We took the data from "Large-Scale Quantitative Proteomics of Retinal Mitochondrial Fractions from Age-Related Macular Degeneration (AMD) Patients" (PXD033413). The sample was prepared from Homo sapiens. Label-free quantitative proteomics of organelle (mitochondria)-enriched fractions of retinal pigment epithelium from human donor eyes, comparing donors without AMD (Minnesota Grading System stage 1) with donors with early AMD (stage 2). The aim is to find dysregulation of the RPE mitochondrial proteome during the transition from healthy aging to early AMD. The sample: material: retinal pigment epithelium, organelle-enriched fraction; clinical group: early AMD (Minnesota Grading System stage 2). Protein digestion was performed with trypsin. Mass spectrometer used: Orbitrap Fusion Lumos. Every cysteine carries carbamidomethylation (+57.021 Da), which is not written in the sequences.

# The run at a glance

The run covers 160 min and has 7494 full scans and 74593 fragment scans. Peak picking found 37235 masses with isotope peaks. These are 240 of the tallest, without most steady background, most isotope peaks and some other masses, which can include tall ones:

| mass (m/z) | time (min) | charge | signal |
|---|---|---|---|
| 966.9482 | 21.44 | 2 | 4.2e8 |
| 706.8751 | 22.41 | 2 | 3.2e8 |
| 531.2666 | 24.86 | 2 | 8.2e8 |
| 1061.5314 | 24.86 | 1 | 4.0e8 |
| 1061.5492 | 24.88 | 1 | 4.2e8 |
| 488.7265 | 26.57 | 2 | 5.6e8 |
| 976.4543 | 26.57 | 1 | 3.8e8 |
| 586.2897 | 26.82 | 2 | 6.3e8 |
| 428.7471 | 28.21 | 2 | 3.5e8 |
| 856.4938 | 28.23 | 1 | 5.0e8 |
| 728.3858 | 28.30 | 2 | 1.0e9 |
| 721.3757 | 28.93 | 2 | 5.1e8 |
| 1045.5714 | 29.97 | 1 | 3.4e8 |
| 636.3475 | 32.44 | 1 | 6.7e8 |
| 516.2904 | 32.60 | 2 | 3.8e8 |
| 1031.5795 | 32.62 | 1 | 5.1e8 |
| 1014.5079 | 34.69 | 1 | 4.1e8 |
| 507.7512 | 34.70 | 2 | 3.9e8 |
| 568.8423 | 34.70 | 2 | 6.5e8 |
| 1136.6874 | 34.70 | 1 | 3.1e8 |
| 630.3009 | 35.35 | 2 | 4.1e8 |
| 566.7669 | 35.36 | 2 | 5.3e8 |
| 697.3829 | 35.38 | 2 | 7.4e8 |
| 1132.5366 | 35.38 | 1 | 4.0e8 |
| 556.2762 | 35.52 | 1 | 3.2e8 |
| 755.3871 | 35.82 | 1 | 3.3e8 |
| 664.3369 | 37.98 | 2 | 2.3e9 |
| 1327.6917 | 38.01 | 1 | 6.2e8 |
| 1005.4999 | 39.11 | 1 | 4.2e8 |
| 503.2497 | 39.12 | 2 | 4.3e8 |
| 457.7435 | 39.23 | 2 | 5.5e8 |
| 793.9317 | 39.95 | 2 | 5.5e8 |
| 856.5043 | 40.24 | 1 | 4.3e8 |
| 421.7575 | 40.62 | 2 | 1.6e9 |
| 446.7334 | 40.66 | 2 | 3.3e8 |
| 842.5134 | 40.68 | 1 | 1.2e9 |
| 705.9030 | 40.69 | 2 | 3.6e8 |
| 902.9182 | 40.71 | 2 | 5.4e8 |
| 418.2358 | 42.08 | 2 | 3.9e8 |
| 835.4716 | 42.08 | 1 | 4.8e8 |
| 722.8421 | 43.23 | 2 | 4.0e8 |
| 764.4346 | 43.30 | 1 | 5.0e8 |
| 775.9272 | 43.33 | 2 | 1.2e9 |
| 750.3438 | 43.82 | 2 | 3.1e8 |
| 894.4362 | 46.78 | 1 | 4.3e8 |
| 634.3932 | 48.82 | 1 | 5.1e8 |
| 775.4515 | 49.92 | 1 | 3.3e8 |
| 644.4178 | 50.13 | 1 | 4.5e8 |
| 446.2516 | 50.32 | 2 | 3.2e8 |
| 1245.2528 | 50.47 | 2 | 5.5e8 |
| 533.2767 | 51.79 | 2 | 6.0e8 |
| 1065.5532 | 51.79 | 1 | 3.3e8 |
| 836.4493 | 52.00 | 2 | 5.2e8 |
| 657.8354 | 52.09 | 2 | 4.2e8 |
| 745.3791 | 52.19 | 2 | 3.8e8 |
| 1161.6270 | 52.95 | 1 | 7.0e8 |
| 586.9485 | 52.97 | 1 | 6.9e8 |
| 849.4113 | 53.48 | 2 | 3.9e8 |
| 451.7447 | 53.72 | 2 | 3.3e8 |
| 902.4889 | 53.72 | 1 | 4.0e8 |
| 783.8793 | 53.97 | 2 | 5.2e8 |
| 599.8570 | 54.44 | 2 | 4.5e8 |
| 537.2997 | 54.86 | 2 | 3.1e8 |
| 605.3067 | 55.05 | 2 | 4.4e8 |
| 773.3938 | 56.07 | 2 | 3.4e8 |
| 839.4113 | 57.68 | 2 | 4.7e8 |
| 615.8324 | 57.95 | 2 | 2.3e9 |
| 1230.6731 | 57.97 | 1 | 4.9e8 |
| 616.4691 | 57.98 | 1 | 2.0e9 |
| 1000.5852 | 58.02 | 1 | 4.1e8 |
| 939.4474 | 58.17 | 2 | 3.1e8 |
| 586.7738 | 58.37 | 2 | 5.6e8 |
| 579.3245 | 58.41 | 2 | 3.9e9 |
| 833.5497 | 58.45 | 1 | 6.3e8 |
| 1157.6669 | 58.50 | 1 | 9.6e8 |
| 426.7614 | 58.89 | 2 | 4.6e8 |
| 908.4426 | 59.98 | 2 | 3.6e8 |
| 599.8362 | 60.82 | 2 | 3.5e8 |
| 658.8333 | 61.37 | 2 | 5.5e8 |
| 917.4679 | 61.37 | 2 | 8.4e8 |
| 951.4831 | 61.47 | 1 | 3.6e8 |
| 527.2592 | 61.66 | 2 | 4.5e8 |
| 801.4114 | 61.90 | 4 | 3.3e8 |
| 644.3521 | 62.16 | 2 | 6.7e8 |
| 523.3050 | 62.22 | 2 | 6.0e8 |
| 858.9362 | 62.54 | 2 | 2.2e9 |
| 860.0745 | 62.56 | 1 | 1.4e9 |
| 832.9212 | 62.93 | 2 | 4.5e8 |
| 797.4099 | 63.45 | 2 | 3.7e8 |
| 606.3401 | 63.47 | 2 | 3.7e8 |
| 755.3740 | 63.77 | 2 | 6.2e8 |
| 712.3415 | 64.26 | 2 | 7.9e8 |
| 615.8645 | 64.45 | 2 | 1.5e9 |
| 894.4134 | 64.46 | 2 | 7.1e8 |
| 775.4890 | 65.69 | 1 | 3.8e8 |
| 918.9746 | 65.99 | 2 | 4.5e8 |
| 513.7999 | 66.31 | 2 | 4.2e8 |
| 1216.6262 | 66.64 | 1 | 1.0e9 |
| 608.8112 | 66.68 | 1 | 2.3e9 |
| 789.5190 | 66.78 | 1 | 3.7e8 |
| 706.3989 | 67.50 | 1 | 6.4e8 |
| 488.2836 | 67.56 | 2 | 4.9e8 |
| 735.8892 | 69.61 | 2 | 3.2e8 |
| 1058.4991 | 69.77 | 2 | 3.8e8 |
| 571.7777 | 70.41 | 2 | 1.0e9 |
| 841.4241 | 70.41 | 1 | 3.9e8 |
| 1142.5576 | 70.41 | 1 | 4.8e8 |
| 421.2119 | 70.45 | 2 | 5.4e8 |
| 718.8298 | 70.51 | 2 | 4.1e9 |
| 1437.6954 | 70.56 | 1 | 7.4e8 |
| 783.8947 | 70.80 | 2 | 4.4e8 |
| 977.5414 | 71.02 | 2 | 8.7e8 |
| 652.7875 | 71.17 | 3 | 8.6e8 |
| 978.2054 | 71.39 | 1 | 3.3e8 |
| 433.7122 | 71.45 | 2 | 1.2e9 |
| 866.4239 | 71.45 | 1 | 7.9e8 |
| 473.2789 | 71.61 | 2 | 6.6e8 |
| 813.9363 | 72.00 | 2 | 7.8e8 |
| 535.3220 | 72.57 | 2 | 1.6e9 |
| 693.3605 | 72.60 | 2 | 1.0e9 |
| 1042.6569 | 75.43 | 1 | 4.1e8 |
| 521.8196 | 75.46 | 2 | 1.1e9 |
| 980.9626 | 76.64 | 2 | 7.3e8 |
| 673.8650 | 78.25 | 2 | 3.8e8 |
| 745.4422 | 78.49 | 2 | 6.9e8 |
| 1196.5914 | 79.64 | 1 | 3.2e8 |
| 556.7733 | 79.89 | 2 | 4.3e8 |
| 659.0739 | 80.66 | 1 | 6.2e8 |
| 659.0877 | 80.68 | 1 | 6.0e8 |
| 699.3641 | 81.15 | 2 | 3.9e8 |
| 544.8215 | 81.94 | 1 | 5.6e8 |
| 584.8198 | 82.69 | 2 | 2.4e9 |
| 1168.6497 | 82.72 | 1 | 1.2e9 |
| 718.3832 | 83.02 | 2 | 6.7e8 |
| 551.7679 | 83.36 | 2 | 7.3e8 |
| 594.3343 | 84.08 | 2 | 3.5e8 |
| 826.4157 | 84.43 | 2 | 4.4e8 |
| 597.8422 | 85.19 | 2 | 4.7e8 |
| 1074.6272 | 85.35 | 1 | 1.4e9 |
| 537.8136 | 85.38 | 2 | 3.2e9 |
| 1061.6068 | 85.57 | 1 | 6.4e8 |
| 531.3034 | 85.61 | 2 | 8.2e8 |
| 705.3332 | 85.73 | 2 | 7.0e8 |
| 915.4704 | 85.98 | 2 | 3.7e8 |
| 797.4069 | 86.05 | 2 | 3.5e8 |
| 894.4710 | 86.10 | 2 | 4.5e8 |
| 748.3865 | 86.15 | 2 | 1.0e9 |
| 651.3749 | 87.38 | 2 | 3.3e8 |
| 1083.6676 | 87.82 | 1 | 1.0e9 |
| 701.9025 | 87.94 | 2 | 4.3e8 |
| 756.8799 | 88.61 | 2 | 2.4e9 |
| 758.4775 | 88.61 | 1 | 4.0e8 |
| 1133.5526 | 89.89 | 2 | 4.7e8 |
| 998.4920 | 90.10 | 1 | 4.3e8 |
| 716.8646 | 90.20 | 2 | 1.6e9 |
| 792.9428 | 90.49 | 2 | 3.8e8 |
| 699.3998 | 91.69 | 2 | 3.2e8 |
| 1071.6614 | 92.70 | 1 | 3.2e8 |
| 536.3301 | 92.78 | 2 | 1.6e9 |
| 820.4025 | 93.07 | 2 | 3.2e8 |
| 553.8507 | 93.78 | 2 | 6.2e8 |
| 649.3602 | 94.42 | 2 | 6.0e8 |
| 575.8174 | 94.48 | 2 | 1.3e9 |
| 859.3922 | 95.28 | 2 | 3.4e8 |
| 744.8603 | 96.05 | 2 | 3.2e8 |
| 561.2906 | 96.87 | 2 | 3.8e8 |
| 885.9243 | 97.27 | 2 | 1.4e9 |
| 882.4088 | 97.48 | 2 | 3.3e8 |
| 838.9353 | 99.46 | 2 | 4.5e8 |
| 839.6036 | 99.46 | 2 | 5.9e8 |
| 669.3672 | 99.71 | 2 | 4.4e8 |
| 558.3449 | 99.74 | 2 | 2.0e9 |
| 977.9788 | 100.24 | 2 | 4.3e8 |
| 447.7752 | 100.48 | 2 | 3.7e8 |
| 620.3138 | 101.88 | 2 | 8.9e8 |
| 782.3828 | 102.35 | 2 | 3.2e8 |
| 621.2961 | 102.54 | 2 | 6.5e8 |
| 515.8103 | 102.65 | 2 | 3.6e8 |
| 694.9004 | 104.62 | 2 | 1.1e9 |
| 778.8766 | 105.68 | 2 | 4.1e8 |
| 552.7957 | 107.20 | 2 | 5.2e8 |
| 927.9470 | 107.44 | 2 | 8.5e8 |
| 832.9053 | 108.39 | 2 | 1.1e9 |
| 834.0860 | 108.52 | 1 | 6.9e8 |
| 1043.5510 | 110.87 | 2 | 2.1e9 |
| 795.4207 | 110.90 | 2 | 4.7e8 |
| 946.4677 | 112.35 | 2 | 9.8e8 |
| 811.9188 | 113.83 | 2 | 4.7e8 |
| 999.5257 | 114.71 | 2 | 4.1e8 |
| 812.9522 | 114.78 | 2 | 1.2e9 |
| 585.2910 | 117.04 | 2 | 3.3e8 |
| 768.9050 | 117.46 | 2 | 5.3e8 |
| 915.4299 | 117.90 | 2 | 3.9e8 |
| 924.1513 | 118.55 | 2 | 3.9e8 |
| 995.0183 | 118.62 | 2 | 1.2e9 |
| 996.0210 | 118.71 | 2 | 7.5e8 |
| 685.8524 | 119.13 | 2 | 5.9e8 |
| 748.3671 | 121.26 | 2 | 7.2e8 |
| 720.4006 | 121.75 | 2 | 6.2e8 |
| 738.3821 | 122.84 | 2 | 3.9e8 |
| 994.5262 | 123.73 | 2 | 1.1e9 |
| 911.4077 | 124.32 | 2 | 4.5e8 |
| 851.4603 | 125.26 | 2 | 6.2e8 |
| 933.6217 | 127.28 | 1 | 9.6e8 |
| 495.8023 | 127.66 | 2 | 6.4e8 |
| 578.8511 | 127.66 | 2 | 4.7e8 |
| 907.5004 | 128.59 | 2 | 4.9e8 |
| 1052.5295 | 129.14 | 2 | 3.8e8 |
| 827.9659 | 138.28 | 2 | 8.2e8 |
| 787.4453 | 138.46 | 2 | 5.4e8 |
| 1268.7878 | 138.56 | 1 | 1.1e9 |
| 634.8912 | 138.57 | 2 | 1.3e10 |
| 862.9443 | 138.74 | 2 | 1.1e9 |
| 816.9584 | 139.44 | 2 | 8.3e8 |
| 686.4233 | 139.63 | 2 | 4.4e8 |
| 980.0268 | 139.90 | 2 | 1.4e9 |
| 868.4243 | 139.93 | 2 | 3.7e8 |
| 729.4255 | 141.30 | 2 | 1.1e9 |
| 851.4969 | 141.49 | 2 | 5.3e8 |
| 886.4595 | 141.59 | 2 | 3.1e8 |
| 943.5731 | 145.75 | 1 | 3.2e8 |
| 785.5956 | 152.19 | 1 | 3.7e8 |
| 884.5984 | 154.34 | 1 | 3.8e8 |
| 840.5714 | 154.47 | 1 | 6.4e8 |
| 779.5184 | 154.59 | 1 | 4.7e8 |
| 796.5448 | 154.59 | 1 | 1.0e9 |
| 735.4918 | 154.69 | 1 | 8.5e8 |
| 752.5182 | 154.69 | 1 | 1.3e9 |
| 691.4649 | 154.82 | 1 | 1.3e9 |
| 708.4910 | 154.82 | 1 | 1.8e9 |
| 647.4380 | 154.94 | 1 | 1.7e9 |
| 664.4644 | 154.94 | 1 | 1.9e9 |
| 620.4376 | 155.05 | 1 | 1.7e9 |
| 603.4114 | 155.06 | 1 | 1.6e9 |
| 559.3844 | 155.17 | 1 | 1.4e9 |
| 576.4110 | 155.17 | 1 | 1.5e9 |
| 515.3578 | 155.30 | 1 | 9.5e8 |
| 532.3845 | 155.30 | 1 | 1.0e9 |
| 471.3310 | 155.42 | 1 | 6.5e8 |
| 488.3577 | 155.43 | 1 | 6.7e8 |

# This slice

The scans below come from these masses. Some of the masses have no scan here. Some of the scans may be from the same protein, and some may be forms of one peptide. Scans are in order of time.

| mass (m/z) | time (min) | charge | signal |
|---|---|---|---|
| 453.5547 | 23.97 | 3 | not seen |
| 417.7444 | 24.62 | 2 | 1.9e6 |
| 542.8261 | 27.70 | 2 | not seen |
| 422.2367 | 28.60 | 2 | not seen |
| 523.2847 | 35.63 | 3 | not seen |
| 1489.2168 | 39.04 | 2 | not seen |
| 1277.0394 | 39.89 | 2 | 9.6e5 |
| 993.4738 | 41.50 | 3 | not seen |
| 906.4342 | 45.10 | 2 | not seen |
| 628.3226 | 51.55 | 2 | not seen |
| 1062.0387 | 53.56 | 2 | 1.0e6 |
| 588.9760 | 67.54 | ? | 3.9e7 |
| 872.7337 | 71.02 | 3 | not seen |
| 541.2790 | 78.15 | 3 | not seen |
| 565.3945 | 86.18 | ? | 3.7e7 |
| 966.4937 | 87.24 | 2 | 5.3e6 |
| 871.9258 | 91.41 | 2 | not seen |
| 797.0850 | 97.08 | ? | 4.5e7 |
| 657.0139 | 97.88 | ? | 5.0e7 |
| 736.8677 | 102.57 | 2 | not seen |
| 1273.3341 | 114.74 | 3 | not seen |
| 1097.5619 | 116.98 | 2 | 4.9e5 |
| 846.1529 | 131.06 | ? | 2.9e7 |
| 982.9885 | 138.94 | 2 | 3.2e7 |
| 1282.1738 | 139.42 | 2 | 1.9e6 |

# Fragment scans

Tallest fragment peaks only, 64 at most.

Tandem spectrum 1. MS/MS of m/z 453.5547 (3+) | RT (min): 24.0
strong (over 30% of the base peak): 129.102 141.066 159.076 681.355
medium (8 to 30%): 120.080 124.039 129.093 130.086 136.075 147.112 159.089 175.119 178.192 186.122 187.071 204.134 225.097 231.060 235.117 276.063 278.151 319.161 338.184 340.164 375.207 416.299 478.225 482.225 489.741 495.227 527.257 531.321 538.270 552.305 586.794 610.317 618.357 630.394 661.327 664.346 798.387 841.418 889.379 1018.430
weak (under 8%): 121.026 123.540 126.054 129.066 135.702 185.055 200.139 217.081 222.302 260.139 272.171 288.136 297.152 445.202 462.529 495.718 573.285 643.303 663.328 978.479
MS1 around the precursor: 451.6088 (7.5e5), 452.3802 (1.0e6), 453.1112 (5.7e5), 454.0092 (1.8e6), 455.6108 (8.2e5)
Fragment ions: 129.102 y1-H2O | 130.086 y1-NH3 | 147.112 y1 | 159.076 a2 | 187.071 b2 | 260.139 y2-H2O | 278.151 y2 | 375.207 y3 | 489.741 y8++ | 538.270 y9++ | 586.794 y10++ | 661.327 internal-PPHSEL | 841.418 y7 | 978.479 y8
Sequence: GEPPHSELHPMK 0.99
Source protein: Serine/threonine-protein kinase 24 (STK24, Q9Y6E0)

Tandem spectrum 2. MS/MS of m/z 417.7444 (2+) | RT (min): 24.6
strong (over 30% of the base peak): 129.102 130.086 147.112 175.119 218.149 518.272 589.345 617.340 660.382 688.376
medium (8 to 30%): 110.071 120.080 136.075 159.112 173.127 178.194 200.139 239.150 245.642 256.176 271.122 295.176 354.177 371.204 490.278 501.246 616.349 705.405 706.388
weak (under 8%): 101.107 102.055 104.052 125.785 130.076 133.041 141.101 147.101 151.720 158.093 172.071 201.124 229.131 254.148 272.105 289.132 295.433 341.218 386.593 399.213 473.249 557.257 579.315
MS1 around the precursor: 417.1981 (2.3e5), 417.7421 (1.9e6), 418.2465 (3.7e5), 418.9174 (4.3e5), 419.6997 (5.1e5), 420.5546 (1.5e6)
Fragment ions: 101.107 Imm-K | 120.080 Imm-F | 129.102 y1-H2O | 130.086 y1-NH3 | 147.112 y1 | 200.139 y2-H2O | 201.124 y2-NH3 | 218.149 y2 | 239.150 b2-NH3 | 256.176 b2 | 354.177 b3-NH3 | 371.204 b3 | 490.278 a4 | 501.246 b4-NH3 | 518.272 b4 | 579.315 y5 | 589.345 a5 | 617.340 b5 | 660.382 a6 | 688.376 b6
Sequence: VRDFVAK 0.99
Source protein: Sortilin (SORT1, Q99523)

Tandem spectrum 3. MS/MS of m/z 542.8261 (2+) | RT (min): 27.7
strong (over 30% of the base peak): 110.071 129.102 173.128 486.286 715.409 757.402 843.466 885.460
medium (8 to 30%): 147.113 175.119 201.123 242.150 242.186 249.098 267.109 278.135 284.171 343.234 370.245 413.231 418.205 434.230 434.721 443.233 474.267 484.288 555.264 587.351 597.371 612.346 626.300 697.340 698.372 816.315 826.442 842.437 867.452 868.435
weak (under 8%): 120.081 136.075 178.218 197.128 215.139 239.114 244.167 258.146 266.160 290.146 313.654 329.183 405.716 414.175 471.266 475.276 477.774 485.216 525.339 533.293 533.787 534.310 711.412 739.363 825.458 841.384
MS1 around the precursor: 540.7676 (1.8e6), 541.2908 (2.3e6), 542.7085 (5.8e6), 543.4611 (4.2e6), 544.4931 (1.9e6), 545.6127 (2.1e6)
Fragment ions: 175.119 y1 | 242.186 b2 | 290.146 y2 | 370.245 b3 | 413.231 y7-H2O++ | 474.267 y4 | 477.774 y8-NH3++ | 486.286 y8++ | 534.310 p-NH3++ | 587.351 y5 | 715.409 y6 | 825.458 y7-H2O | 826.442 y7-NH3 | 843.466 y7
Sequence: IKQQIALDR 0.99
Source protein: UBX domain-containing protein 4 (UBXN4, Q92575)
Probably mixed in: SIQCLTVHK [z=2] - 147.113 y1 | 201.123 b2 | 284.171 y2 | 329.183 b3 | 484.288 y4 | 597.371 y5 | 757.402 y6 | 885.460 y7

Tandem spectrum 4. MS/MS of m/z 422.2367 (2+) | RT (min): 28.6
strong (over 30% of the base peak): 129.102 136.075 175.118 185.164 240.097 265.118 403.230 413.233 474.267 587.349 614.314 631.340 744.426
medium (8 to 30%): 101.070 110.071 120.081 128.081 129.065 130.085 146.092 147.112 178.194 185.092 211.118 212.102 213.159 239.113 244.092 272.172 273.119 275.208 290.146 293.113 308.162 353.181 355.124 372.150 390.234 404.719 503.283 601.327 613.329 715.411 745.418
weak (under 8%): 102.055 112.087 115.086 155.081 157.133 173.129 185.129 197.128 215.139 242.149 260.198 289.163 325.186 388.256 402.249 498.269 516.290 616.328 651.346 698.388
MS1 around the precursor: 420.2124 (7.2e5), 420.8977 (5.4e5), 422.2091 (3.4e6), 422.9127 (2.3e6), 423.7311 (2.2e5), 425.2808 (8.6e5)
Compared with scan 3, this peptide measures about 241.18 Da lighter. Shared peaks include scan 3's y1, y2, y4, y5 and y6.
Fragment ions: 101.070 a1 | 112.087 Imm-R-NH3 | 157.133 internal-IA-CO | 175.118 y1 | 185.129 internal-IA | 239.113 b2-H2O | 240.097 b2-NH3 | 242.149 internal-QI | 273.119 y2-NH3 | 290.146 y2 | 353.181 b3-NH3 | 403.230 y3 | 413.233 p-H2O++ | 474.267 y4 | 587.349 y5 | 651.346 b6-H2O | 698.388 y6-NH3 | 715.411 y6
Sequence: QQIALDR 0.99
Source protein: UBX domain-containing protein 4 (UBXN4, Q92575)

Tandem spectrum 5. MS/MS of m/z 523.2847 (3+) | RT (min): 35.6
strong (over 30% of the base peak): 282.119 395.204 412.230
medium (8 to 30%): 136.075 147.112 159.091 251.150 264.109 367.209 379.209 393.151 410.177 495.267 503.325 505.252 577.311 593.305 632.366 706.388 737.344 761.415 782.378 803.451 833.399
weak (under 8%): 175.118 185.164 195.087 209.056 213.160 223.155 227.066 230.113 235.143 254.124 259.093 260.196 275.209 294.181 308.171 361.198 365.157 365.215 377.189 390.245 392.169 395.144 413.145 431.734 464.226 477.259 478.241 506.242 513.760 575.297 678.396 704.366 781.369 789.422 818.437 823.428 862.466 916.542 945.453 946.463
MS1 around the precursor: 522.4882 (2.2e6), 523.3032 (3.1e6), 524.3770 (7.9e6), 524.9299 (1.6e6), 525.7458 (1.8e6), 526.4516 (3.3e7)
Fragment ions: 136.075 Imm-Y | 175.118 y1 | 308.171 y5-NH3++ | 390.245 y3 | 431.734 y7++ | 503.325 y4 | 575.297 b5-H2O | 593.305 b5 | 632.366 y5 | 678.396 a6 | 706.388 b6 | 761.415 y6 | 789.422 b7-H2O | 862.466 y7
Sequence: RYVSSLTEEISKR 0.99
Source protein: Protein ERGIC-53 (LMAN1, P49257)

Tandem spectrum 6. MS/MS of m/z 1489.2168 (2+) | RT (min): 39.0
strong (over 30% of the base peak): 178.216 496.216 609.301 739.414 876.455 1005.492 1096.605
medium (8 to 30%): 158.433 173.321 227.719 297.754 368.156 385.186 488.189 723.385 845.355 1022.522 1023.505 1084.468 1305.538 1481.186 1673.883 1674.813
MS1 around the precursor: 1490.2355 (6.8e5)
Fragment ions: 368.156 b3-NH3 | 385.186 b3 | 488.189 y4 | 496.216 b4-NH3 | 609.301 b5-NH3 | 739.414 b6 | 845.355 y7 | 1084.468 y9-NH3
Sequence: QQQQLLIQQQQQQQQQQTQQNHMS 0.60
Source protein: Protein lin-7 homolog A (LIN7A, O14910), if the peptide is right

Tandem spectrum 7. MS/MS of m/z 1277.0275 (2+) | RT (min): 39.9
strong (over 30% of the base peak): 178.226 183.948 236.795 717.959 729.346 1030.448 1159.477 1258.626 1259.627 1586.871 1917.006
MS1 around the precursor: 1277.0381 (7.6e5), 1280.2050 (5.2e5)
Fragment ions: 729.346 b6 | 1030.448 b9 | 1159.477 b10
Sequence: LRTQDDGEDENNTWNGNSTQQM 0.60
Source protein: UBX domain-containing protein 4 (UBXN4, Q92575), if the peptide is right

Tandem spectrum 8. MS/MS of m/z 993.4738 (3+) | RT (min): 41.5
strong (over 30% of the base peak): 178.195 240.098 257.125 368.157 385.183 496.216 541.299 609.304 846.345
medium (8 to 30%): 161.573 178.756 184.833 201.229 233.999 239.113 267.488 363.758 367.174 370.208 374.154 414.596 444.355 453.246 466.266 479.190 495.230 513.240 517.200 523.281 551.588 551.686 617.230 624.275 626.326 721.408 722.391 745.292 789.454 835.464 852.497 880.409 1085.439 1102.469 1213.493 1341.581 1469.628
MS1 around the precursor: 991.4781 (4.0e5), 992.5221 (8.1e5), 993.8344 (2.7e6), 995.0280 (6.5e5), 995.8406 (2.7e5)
Fragment ions: 239.113 b2-H2O | 240.098 b2-NH3 | 257.125 b2 | 367.174 b3-H2O | 368.157 b3-NH3 | 370.208 internal-QQL | 374.154 y3 | 385.183 b3 | 479.190 y8-NH3++ | 495.230 b4-H2O | 496.216 b4-NH3 | 513.240 b4 | 609.304 b5-NH3 | 617.230 y5 | 626.326 b5 | 721.408 b6-H2O | 722.391 b6-NH3 | 745.292 y6 | 835.464 b7-NH3 | 846.345 y7 | 852.497 b7 | 1085.439 y9-NH3 | 1102.469 y9 | 1213.493 y10-NH3 | 1469.628 y12-NH3
Sequence: QQQQLLIQQQQQQQQQQTQQN(+0.98)HMS 0.80 / QQQQLLIQQQQQQQQQQTQQ(+0.98)NHMS 0.10
The site of the modification is ambiguous.
Source protein: Protein lin-7 homolog A (LIN7A, O14910)

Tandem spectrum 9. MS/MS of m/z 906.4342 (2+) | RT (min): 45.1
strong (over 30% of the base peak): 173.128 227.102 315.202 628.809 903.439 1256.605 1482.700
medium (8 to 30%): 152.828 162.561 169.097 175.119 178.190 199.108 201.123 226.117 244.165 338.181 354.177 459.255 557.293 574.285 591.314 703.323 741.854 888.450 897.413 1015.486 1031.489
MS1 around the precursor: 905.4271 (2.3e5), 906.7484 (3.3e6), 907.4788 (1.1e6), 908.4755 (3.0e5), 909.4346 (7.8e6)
Fragment ions: 169.097 internal-PA | 173.128 a2 | 199.108 internal-EP-CO | 201.123 b2 | 226.117 internal-PQ | 227.102 internal-EP | 315.202 y3 | 354.177 internal-PQQ | 459.255 y5 | 574.285 y6 | 628.809 y12++ | 703.323 y7 | 741.854 y14++ | 903.439 y9 | 1031.489 y10 | 1256.605 y12 | 1482.700 y14
Sequence: SLEPEPQQSLEDGSPAK 0.99
Source protein: Protein HID1 (HID1, Q8IV36)

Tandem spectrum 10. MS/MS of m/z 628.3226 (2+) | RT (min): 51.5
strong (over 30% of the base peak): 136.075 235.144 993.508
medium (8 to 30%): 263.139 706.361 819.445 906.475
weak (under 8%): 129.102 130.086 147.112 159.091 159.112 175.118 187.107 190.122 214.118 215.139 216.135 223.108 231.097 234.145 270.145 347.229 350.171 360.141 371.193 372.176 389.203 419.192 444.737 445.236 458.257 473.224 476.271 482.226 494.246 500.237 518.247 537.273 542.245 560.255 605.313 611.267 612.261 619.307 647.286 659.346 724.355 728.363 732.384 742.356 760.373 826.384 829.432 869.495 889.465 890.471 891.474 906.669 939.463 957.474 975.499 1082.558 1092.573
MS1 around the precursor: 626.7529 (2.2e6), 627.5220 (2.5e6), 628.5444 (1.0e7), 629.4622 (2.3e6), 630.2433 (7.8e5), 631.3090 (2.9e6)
Fragment ions: 129.102 y1-H2O | 130.086 y1-NH3 | 136.075 Imm-Y | 147.112 y1 | 159.112 internal-VS-CO | 187.107 internal-VS | 215.139 internal-LT | 216.135 y2-H2O | 231.097 internal-TE | 234.145 y2 | 235.144 a2 | 263.139 b2 | 347.229 y3 | 350.171 b3 | 360.141 internal-TEE | 372.176 internal-EEI | 389.203 internal-SSLT | 419.192 b4-H2O | 444.737 y8-H2O++ | 458.257 y4-H2O | 473.224 internal-LTEE | 476.271 y4 | 605.313 y5 | 706.361 y6 | 819.445 y7 | 906.475 y8 | 975.499 y9-H2O | 993.508 y9 | 1092.573 y10
Sequence: YVSSLTEEISK 0.99
Source protein: Protein ERGIC-53 (LMAN1, P49257)

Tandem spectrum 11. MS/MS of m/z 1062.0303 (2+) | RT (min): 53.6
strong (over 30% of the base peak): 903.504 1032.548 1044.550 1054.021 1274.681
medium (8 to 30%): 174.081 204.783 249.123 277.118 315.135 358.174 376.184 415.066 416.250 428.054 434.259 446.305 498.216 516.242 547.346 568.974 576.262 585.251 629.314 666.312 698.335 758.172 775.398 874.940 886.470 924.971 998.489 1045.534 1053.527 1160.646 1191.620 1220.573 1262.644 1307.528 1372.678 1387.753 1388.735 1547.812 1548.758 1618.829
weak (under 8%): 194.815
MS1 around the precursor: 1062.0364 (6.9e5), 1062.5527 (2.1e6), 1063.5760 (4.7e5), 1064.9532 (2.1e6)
Fragment ions: 249.123 a2 | 277.118 b2 | 358.174 b3-H2O | 376.184 b3 | 416.250 y4 | 576.262 b5 | 886.470 y8-NH3 | 903.504 y8 | 1032.548 y9 | 1053.527 p-NH3++ | 1054.021 p-NH3++ M+1 | 1160.646 y10 | 1220.573 b10 | 1274.681 y11 | 1387.753 y12 | 1547.812 y13 | 1618.829 y14
Sequence: EFVEACLNKEPSFRPTAK 0.99
Source protein: Serine/threonine-protein kinase 24 (STK24, Q9Y6E0)

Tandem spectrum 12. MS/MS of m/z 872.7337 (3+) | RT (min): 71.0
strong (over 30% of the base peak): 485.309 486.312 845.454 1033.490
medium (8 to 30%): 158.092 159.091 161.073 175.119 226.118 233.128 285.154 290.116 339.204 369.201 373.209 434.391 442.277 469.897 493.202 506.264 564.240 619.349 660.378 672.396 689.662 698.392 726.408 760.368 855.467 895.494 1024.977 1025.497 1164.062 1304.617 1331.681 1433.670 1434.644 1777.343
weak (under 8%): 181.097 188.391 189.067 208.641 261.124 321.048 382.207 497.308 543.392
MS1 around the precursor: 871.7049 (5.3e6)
Fragment ions: 158.092 y1-NH3 | 161.073 a2 | 175.119 y1 | 189.067 b2 | 290.116 b3 | 369.201 y3 | 382.207 internal-PGVQ | 506.264 y4 | 619.349 y5 | 895.494 y7 | 1024.977 y17-NH3++ | 1033.490 y17++ | 1304.617 y10 | 1433.670 y11
Sequence: GMTPYPGVQNHEMYDYLLHGHR with an M+1 precursor 0.90
Source protein: Tyrosine-protein kinase Mer (MERTK, Q12866)

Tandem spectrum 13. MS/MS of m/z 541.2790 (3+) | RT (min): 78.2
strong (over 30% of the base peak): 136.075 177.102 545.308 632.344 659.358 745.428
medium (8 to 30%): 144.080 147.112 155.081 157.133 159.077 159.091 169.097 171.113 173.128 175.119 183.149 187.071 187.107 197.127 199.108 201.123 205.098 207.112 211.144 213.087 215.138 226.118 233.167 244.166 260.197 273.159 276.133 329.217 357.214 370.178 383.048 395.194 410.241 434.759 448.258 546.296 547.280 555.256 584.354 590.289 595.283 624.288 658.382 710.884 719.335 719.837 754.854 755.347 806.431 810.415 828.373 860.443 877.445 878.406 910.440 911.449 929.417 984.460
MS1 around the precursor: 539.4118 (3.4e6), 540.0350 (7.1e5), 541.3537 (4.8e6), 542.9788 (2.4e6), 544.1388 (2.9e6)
Fragment ions: 147.112 y1 | 173.128 a2 | 201.123 b2 | 260.197 y2 | 273.159 y5++ | 276.133 internal-GAF | 448.258 y4 | 545.308 y5 | 590.289 b6 | 632.344 y6 | 745.428 y7
Sequence: VTNGAFTGEISPGMIK 0.99
Source protein: Triosephosphate isomerase (TPI1, P60174)

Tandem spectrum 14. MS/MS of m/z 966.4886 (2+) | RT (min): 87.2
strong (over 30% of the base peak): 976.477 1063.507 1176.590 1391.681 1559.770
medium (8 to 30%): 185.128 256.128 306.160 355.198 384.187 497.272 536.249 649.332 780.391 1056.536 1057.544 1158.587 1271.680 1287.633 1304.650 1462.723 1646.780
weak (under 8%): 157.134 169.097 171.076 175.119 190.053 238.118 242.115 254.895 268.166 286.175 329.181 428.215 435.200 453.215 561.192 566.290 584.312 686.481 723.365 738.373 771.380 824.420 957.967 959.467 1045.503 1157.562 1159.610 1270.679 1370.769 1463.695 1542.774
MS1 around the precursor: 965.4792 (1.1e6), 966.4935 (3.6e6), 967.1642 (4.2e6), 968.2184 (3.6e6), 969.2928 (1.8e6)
Fragment ions: nothing assigned
Sequence: unknown

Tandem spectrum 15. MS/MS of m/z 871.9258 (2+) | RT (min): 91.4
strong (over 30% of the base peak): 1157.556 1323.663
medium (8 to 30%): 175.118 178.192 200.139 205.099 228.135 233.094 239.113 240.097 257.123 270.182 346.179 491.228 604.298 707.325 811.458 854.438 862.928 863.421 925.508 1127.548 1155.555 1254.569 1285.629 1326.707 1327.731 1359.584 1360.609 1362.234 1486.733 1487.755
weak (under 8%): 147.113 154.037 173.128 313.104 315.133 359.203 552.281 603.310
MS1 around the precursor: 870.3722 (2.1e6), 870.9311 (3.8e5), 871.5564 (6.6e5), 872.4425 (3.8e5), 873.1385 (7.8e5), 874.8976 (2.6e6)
Fragment ions: 175.118 y1 | 239.113 b2-H2O | 240.097 b2-NH3 | 257.123 b2 | 359.203 y3 | 811.458 y7 | 862.928 p-H2O++ | 863.421 p-NH3++ | 925.508 y8 | 1323.663 y11 | 1486.733 y12
Sequence: QQYPDWNPEILPSR 0.90
Source protein: Zinc finger protein 638 (ZNF638, Q14966)

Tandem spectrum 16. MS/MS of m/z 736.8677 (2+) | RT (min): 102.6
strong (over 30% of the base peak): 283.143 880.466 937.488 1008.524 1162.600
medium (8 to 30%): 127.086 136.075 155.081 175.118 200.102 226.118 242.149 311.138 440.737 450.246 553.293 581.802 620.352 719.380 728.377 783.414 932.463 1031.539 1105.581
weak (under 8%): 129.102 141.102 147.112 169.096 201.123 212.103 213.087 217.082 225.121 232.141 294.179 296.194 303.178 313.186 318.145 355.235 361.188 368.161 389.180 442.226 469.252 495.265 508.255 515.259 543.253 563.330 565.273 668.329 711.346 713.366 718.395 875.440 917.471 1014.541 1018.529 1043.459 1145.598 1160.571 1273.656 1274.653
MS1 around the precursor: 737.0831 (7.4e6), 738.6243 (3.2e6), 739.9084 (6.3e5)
Fragment ions: 127.086 internal-GP-CO | 136.075 Imm-Y | 141.102 internal-PA-CO | 155.081 internal-GP | 169.096 internal-PA | 175.118 y1 | 226.118 internal-GPA | 232.141 y2 | 283.143 a2 | 303.178 y3 | 311.138 b2 | 318.145 internal-YGP | 368.161 b3 | 389.180 internal-YGPA | 440.737 y8++ | 450.246 y4 | 469.252 y9++ | 543.253 internal-PAGPYG | 553.293 y11++ | 563.330 y5 | 581.802 y12++ | 620.352 y6 | 783.414 y7 | 880.466 y8 | 937.488 y9 | 1008.524 y10 | 1105.581 y11 | 1162.600 y12
Sequence: FYGPAGPYGIFAGR 0.99
Source protein: Membrane-associated progesterone receptor component 2 (PGRMC2, O15173)

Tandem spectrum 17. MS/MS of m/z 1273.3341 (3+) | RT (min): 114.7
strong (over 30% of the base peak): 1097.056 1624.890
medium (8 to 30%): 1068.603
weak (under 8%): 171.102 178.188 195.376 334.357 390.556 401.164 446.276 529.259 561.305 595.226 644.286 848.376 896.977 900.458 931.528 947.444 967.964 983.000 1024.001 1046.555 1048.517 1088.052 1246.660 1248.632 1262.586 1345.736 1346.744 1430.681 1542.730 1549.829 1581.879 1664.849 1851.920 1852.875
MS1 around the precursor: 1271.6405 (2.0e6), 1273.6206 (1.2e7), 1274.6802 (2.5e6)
Fragment ions: nothing assigned
Sequence: no confident match

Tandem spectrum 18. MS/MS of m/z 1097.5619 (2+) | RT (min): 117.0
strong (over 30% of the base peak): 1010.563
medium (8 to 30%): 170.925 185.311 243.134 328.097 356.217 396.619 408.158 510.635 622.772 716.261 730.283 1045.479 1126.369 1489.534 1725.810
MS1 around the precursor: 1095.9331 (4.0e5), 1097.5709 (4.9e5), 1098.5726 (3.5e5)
Fragment ions: 243.134 b2 | 356.217 b3 | 1010.563 y9 | 1725.810 y16
Sequence: ELLIPCSAQGDPPPVVSWTK 0.60
Source protein: Protein turtle homolog A (IGSF9, Q9P2J2), if the peptide is right

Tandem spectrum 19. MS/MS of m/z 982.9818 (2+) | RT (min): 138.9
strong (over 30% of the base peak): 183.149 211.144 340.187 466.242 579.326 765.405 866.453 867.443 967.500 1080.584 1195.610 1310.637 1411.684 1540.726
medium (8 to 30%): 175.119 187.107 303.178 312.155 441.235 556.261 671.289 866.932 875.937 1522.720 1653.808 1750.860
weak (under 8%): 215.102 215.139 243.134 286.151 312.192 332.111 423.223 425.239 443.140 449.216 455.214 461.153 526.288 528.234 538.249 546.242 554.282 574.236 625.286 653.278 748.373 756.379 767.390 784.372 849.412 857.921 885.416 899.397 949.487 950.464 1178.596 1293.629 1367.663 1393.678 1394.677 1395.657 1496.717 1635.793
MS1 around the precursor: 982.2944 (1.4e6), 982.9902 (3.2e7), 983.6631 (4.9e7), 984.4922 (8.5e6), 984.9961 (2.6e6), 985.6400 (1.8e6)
Fragment ions: 175.119 y1 | 183.149 internal-PL-CO | 187.107 a2 | 211.144 internal-PL | 215.102 b2 | 215.139 internal-LT | 243.134 internal-LE | 286.151 y2-NH3 | 303.178 y2 | 312.155 b3 | 332.111 internal-TDD | 340.187 internal-PLE | 425.239 b4 | 441.235 internal-PLET | 449.216 y3-NH3 | 461.153 internal-ETDD | 466.242 y3 | 526.288 a5 | 554.282 b5 | 556.261 internal-PLETD | 579.326 y4 | 671.289 internal-PLETDD | 748.373 y5-NH3 | 765.405 y5 | 866.453 y6 | 866.932 y14-H2O++ | 875.937 y14++ | 949.487 y7-H2O | 967.500 y7 | 1080.584 y8 | 1195.610 y9 | 1310.637 y10 | 1393.678 y11-H2O | 1394.677 y11-H2O M+1 | 1411.684 y11 | 1522.720 y12-H2O | 1540.726 y12 | 1635.793 y13-H2O | 1653.808 y13 | 1750.860 y14
Sequence: DVPLETDDLTTWLYQR 0.99
Source protein: Acyl-CoA:lysophosphatidylglycerol acyltransferase 1 (LPGAT1, Q92604)

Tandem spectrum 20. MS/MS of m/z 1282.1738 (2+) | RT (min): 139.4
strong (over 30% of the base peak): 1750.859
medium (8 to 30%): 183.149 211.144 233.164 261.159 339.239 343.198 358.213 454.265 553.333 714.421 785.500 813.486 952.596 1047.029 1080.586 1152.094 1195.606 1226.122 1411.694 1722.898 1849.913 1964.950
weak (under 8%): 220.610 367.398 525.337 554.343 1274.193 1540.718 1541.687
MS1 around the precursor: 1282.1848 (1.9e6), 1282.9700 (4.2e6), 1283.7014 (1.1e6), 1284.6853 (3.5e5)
Compared with scan 19, the neutral mass is about 598.38 Da heavier. Shared peaks include that scan's y8, y9, y11, y12 and y14. Shifted by that mass: that scan's b2 to 813.486 (b7 here).
Fragment ions: 183.149 internal-PI-CO | 211.144 internal-PI | 233.164 a2 | 261.159 b2 | 339.239 internal-PIK | 343.198 internal-KDV | 358.213 b3 | 454.265 internal-PIKD | 553.333 internal-PIKDV | 714.421 b6 | 813.486 b7 | 1047.029 y17++ | 1080.586 y8 | 1152.094 y19++ | 1195.606 y9 | 1411.694 y11 | 1540.718 y12 | 1750.859 y14 | 1849.913 y15 | 1964.950 y16
Sequence: IFPIKDVPLETDDLTTWLYQR 0.99
Source protein: Acyl-CoA:lysophosphatidylglycerol acyltransferase 1 (LPGAT1, Q92604)

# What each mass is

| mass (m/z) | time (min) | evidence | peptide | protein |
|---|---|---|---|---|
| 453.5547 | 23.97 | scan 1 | GEPPHSELHPMK | STK24 |
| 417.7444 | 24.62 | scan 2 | VRDFVAK | SORT1 |
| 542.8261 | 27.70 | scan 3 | IKQQIALDR | UBXN4 |
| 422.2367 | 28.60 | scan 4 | QQIALDR | UBXN4 |
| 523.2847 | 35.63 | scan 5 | RYVSSLTEEISKR | LMAN1 |
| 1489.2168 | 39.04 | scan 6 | QQQQLLIQQQQQQQQQQTQQNHMS (uncertain) | LIN7A, if the peptide is right |
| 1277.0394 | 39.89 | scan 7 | LRTQDDGEDENNTWNGNSTQQM (uncertain) | UBXN4, if the peptide is right |
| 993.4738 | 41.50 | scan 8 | QQQQLLIQQQQQQQQQQTQQN(+0.98)HMS (site uncertain) | LIN7A |
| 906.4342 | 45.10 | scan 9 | SLEPEPQQSLEDGSPAK | HID1 |
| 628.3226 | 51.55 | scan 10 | YVSSLTEEISK | LMAN1 |
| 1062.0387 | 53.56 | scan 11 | EFVEACLNKEPSFRPTAK | STK24 |
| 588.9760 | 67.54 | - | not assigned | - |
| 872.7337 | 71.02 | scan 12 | GMTPYPGVQNHEMYDYLLHGHR with an M+1 precursor | MERTK |
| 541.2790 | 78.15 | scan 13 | VTNGAFTGEISPGMIK | TPI1 |
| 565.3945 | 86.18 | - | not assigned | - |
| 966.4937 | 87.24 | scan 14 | not assigned | - |
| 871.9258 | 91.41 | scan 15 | QQYPDWNPEILPSR | ZNF638 |
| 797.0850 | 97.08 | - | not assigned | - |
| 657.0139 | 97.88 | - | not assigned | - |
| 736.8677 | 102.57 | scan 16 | FYGPAGPYGIFAGR | PGRMC2 |
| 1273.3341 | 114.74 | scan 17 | not assigned | - |
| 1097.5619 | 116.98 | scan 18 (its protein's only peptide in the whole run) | ELLIPCSAQGDPPPVVSWTK (uncertain) | IGSF9, if the peptide is right (rests on one peptide) |
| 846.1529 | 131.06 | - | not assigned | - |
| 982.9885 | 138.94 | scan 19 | DVPLETDDLTTWLYQR | LPGAT1 |
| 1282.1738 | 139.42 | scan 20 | IFPIKDVPLETDDLTTWLYQR | LPGAT1 |

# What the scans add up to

- Scans 1 and 11: 2 peptides of Serine/threonine-protein kinase 24 (STK24, Q9Y6E0). These scans cover residues 227-238 and 261-278 of its 443 residues.
- Scans 3 and 4: 2 peptides of UBX domain-containing protein 4 (UBXN4, Q92575). These scans cover residues 268-276 of its 508 residues. Scan 7 may belong here too.
- Scans 5 and 10: 2 peptides of Protein ERGIC-53 (LMAN1, P49257). These scans cover residues 361-373 of its 510 residues.
- Scans 19 and 20: 2 peptides of Acyl-CoA:lysophosphatidylglycerol acyltransferase 1 (LPGAT1, Q92604). These scans cover residues 286-306 of its 370 residues.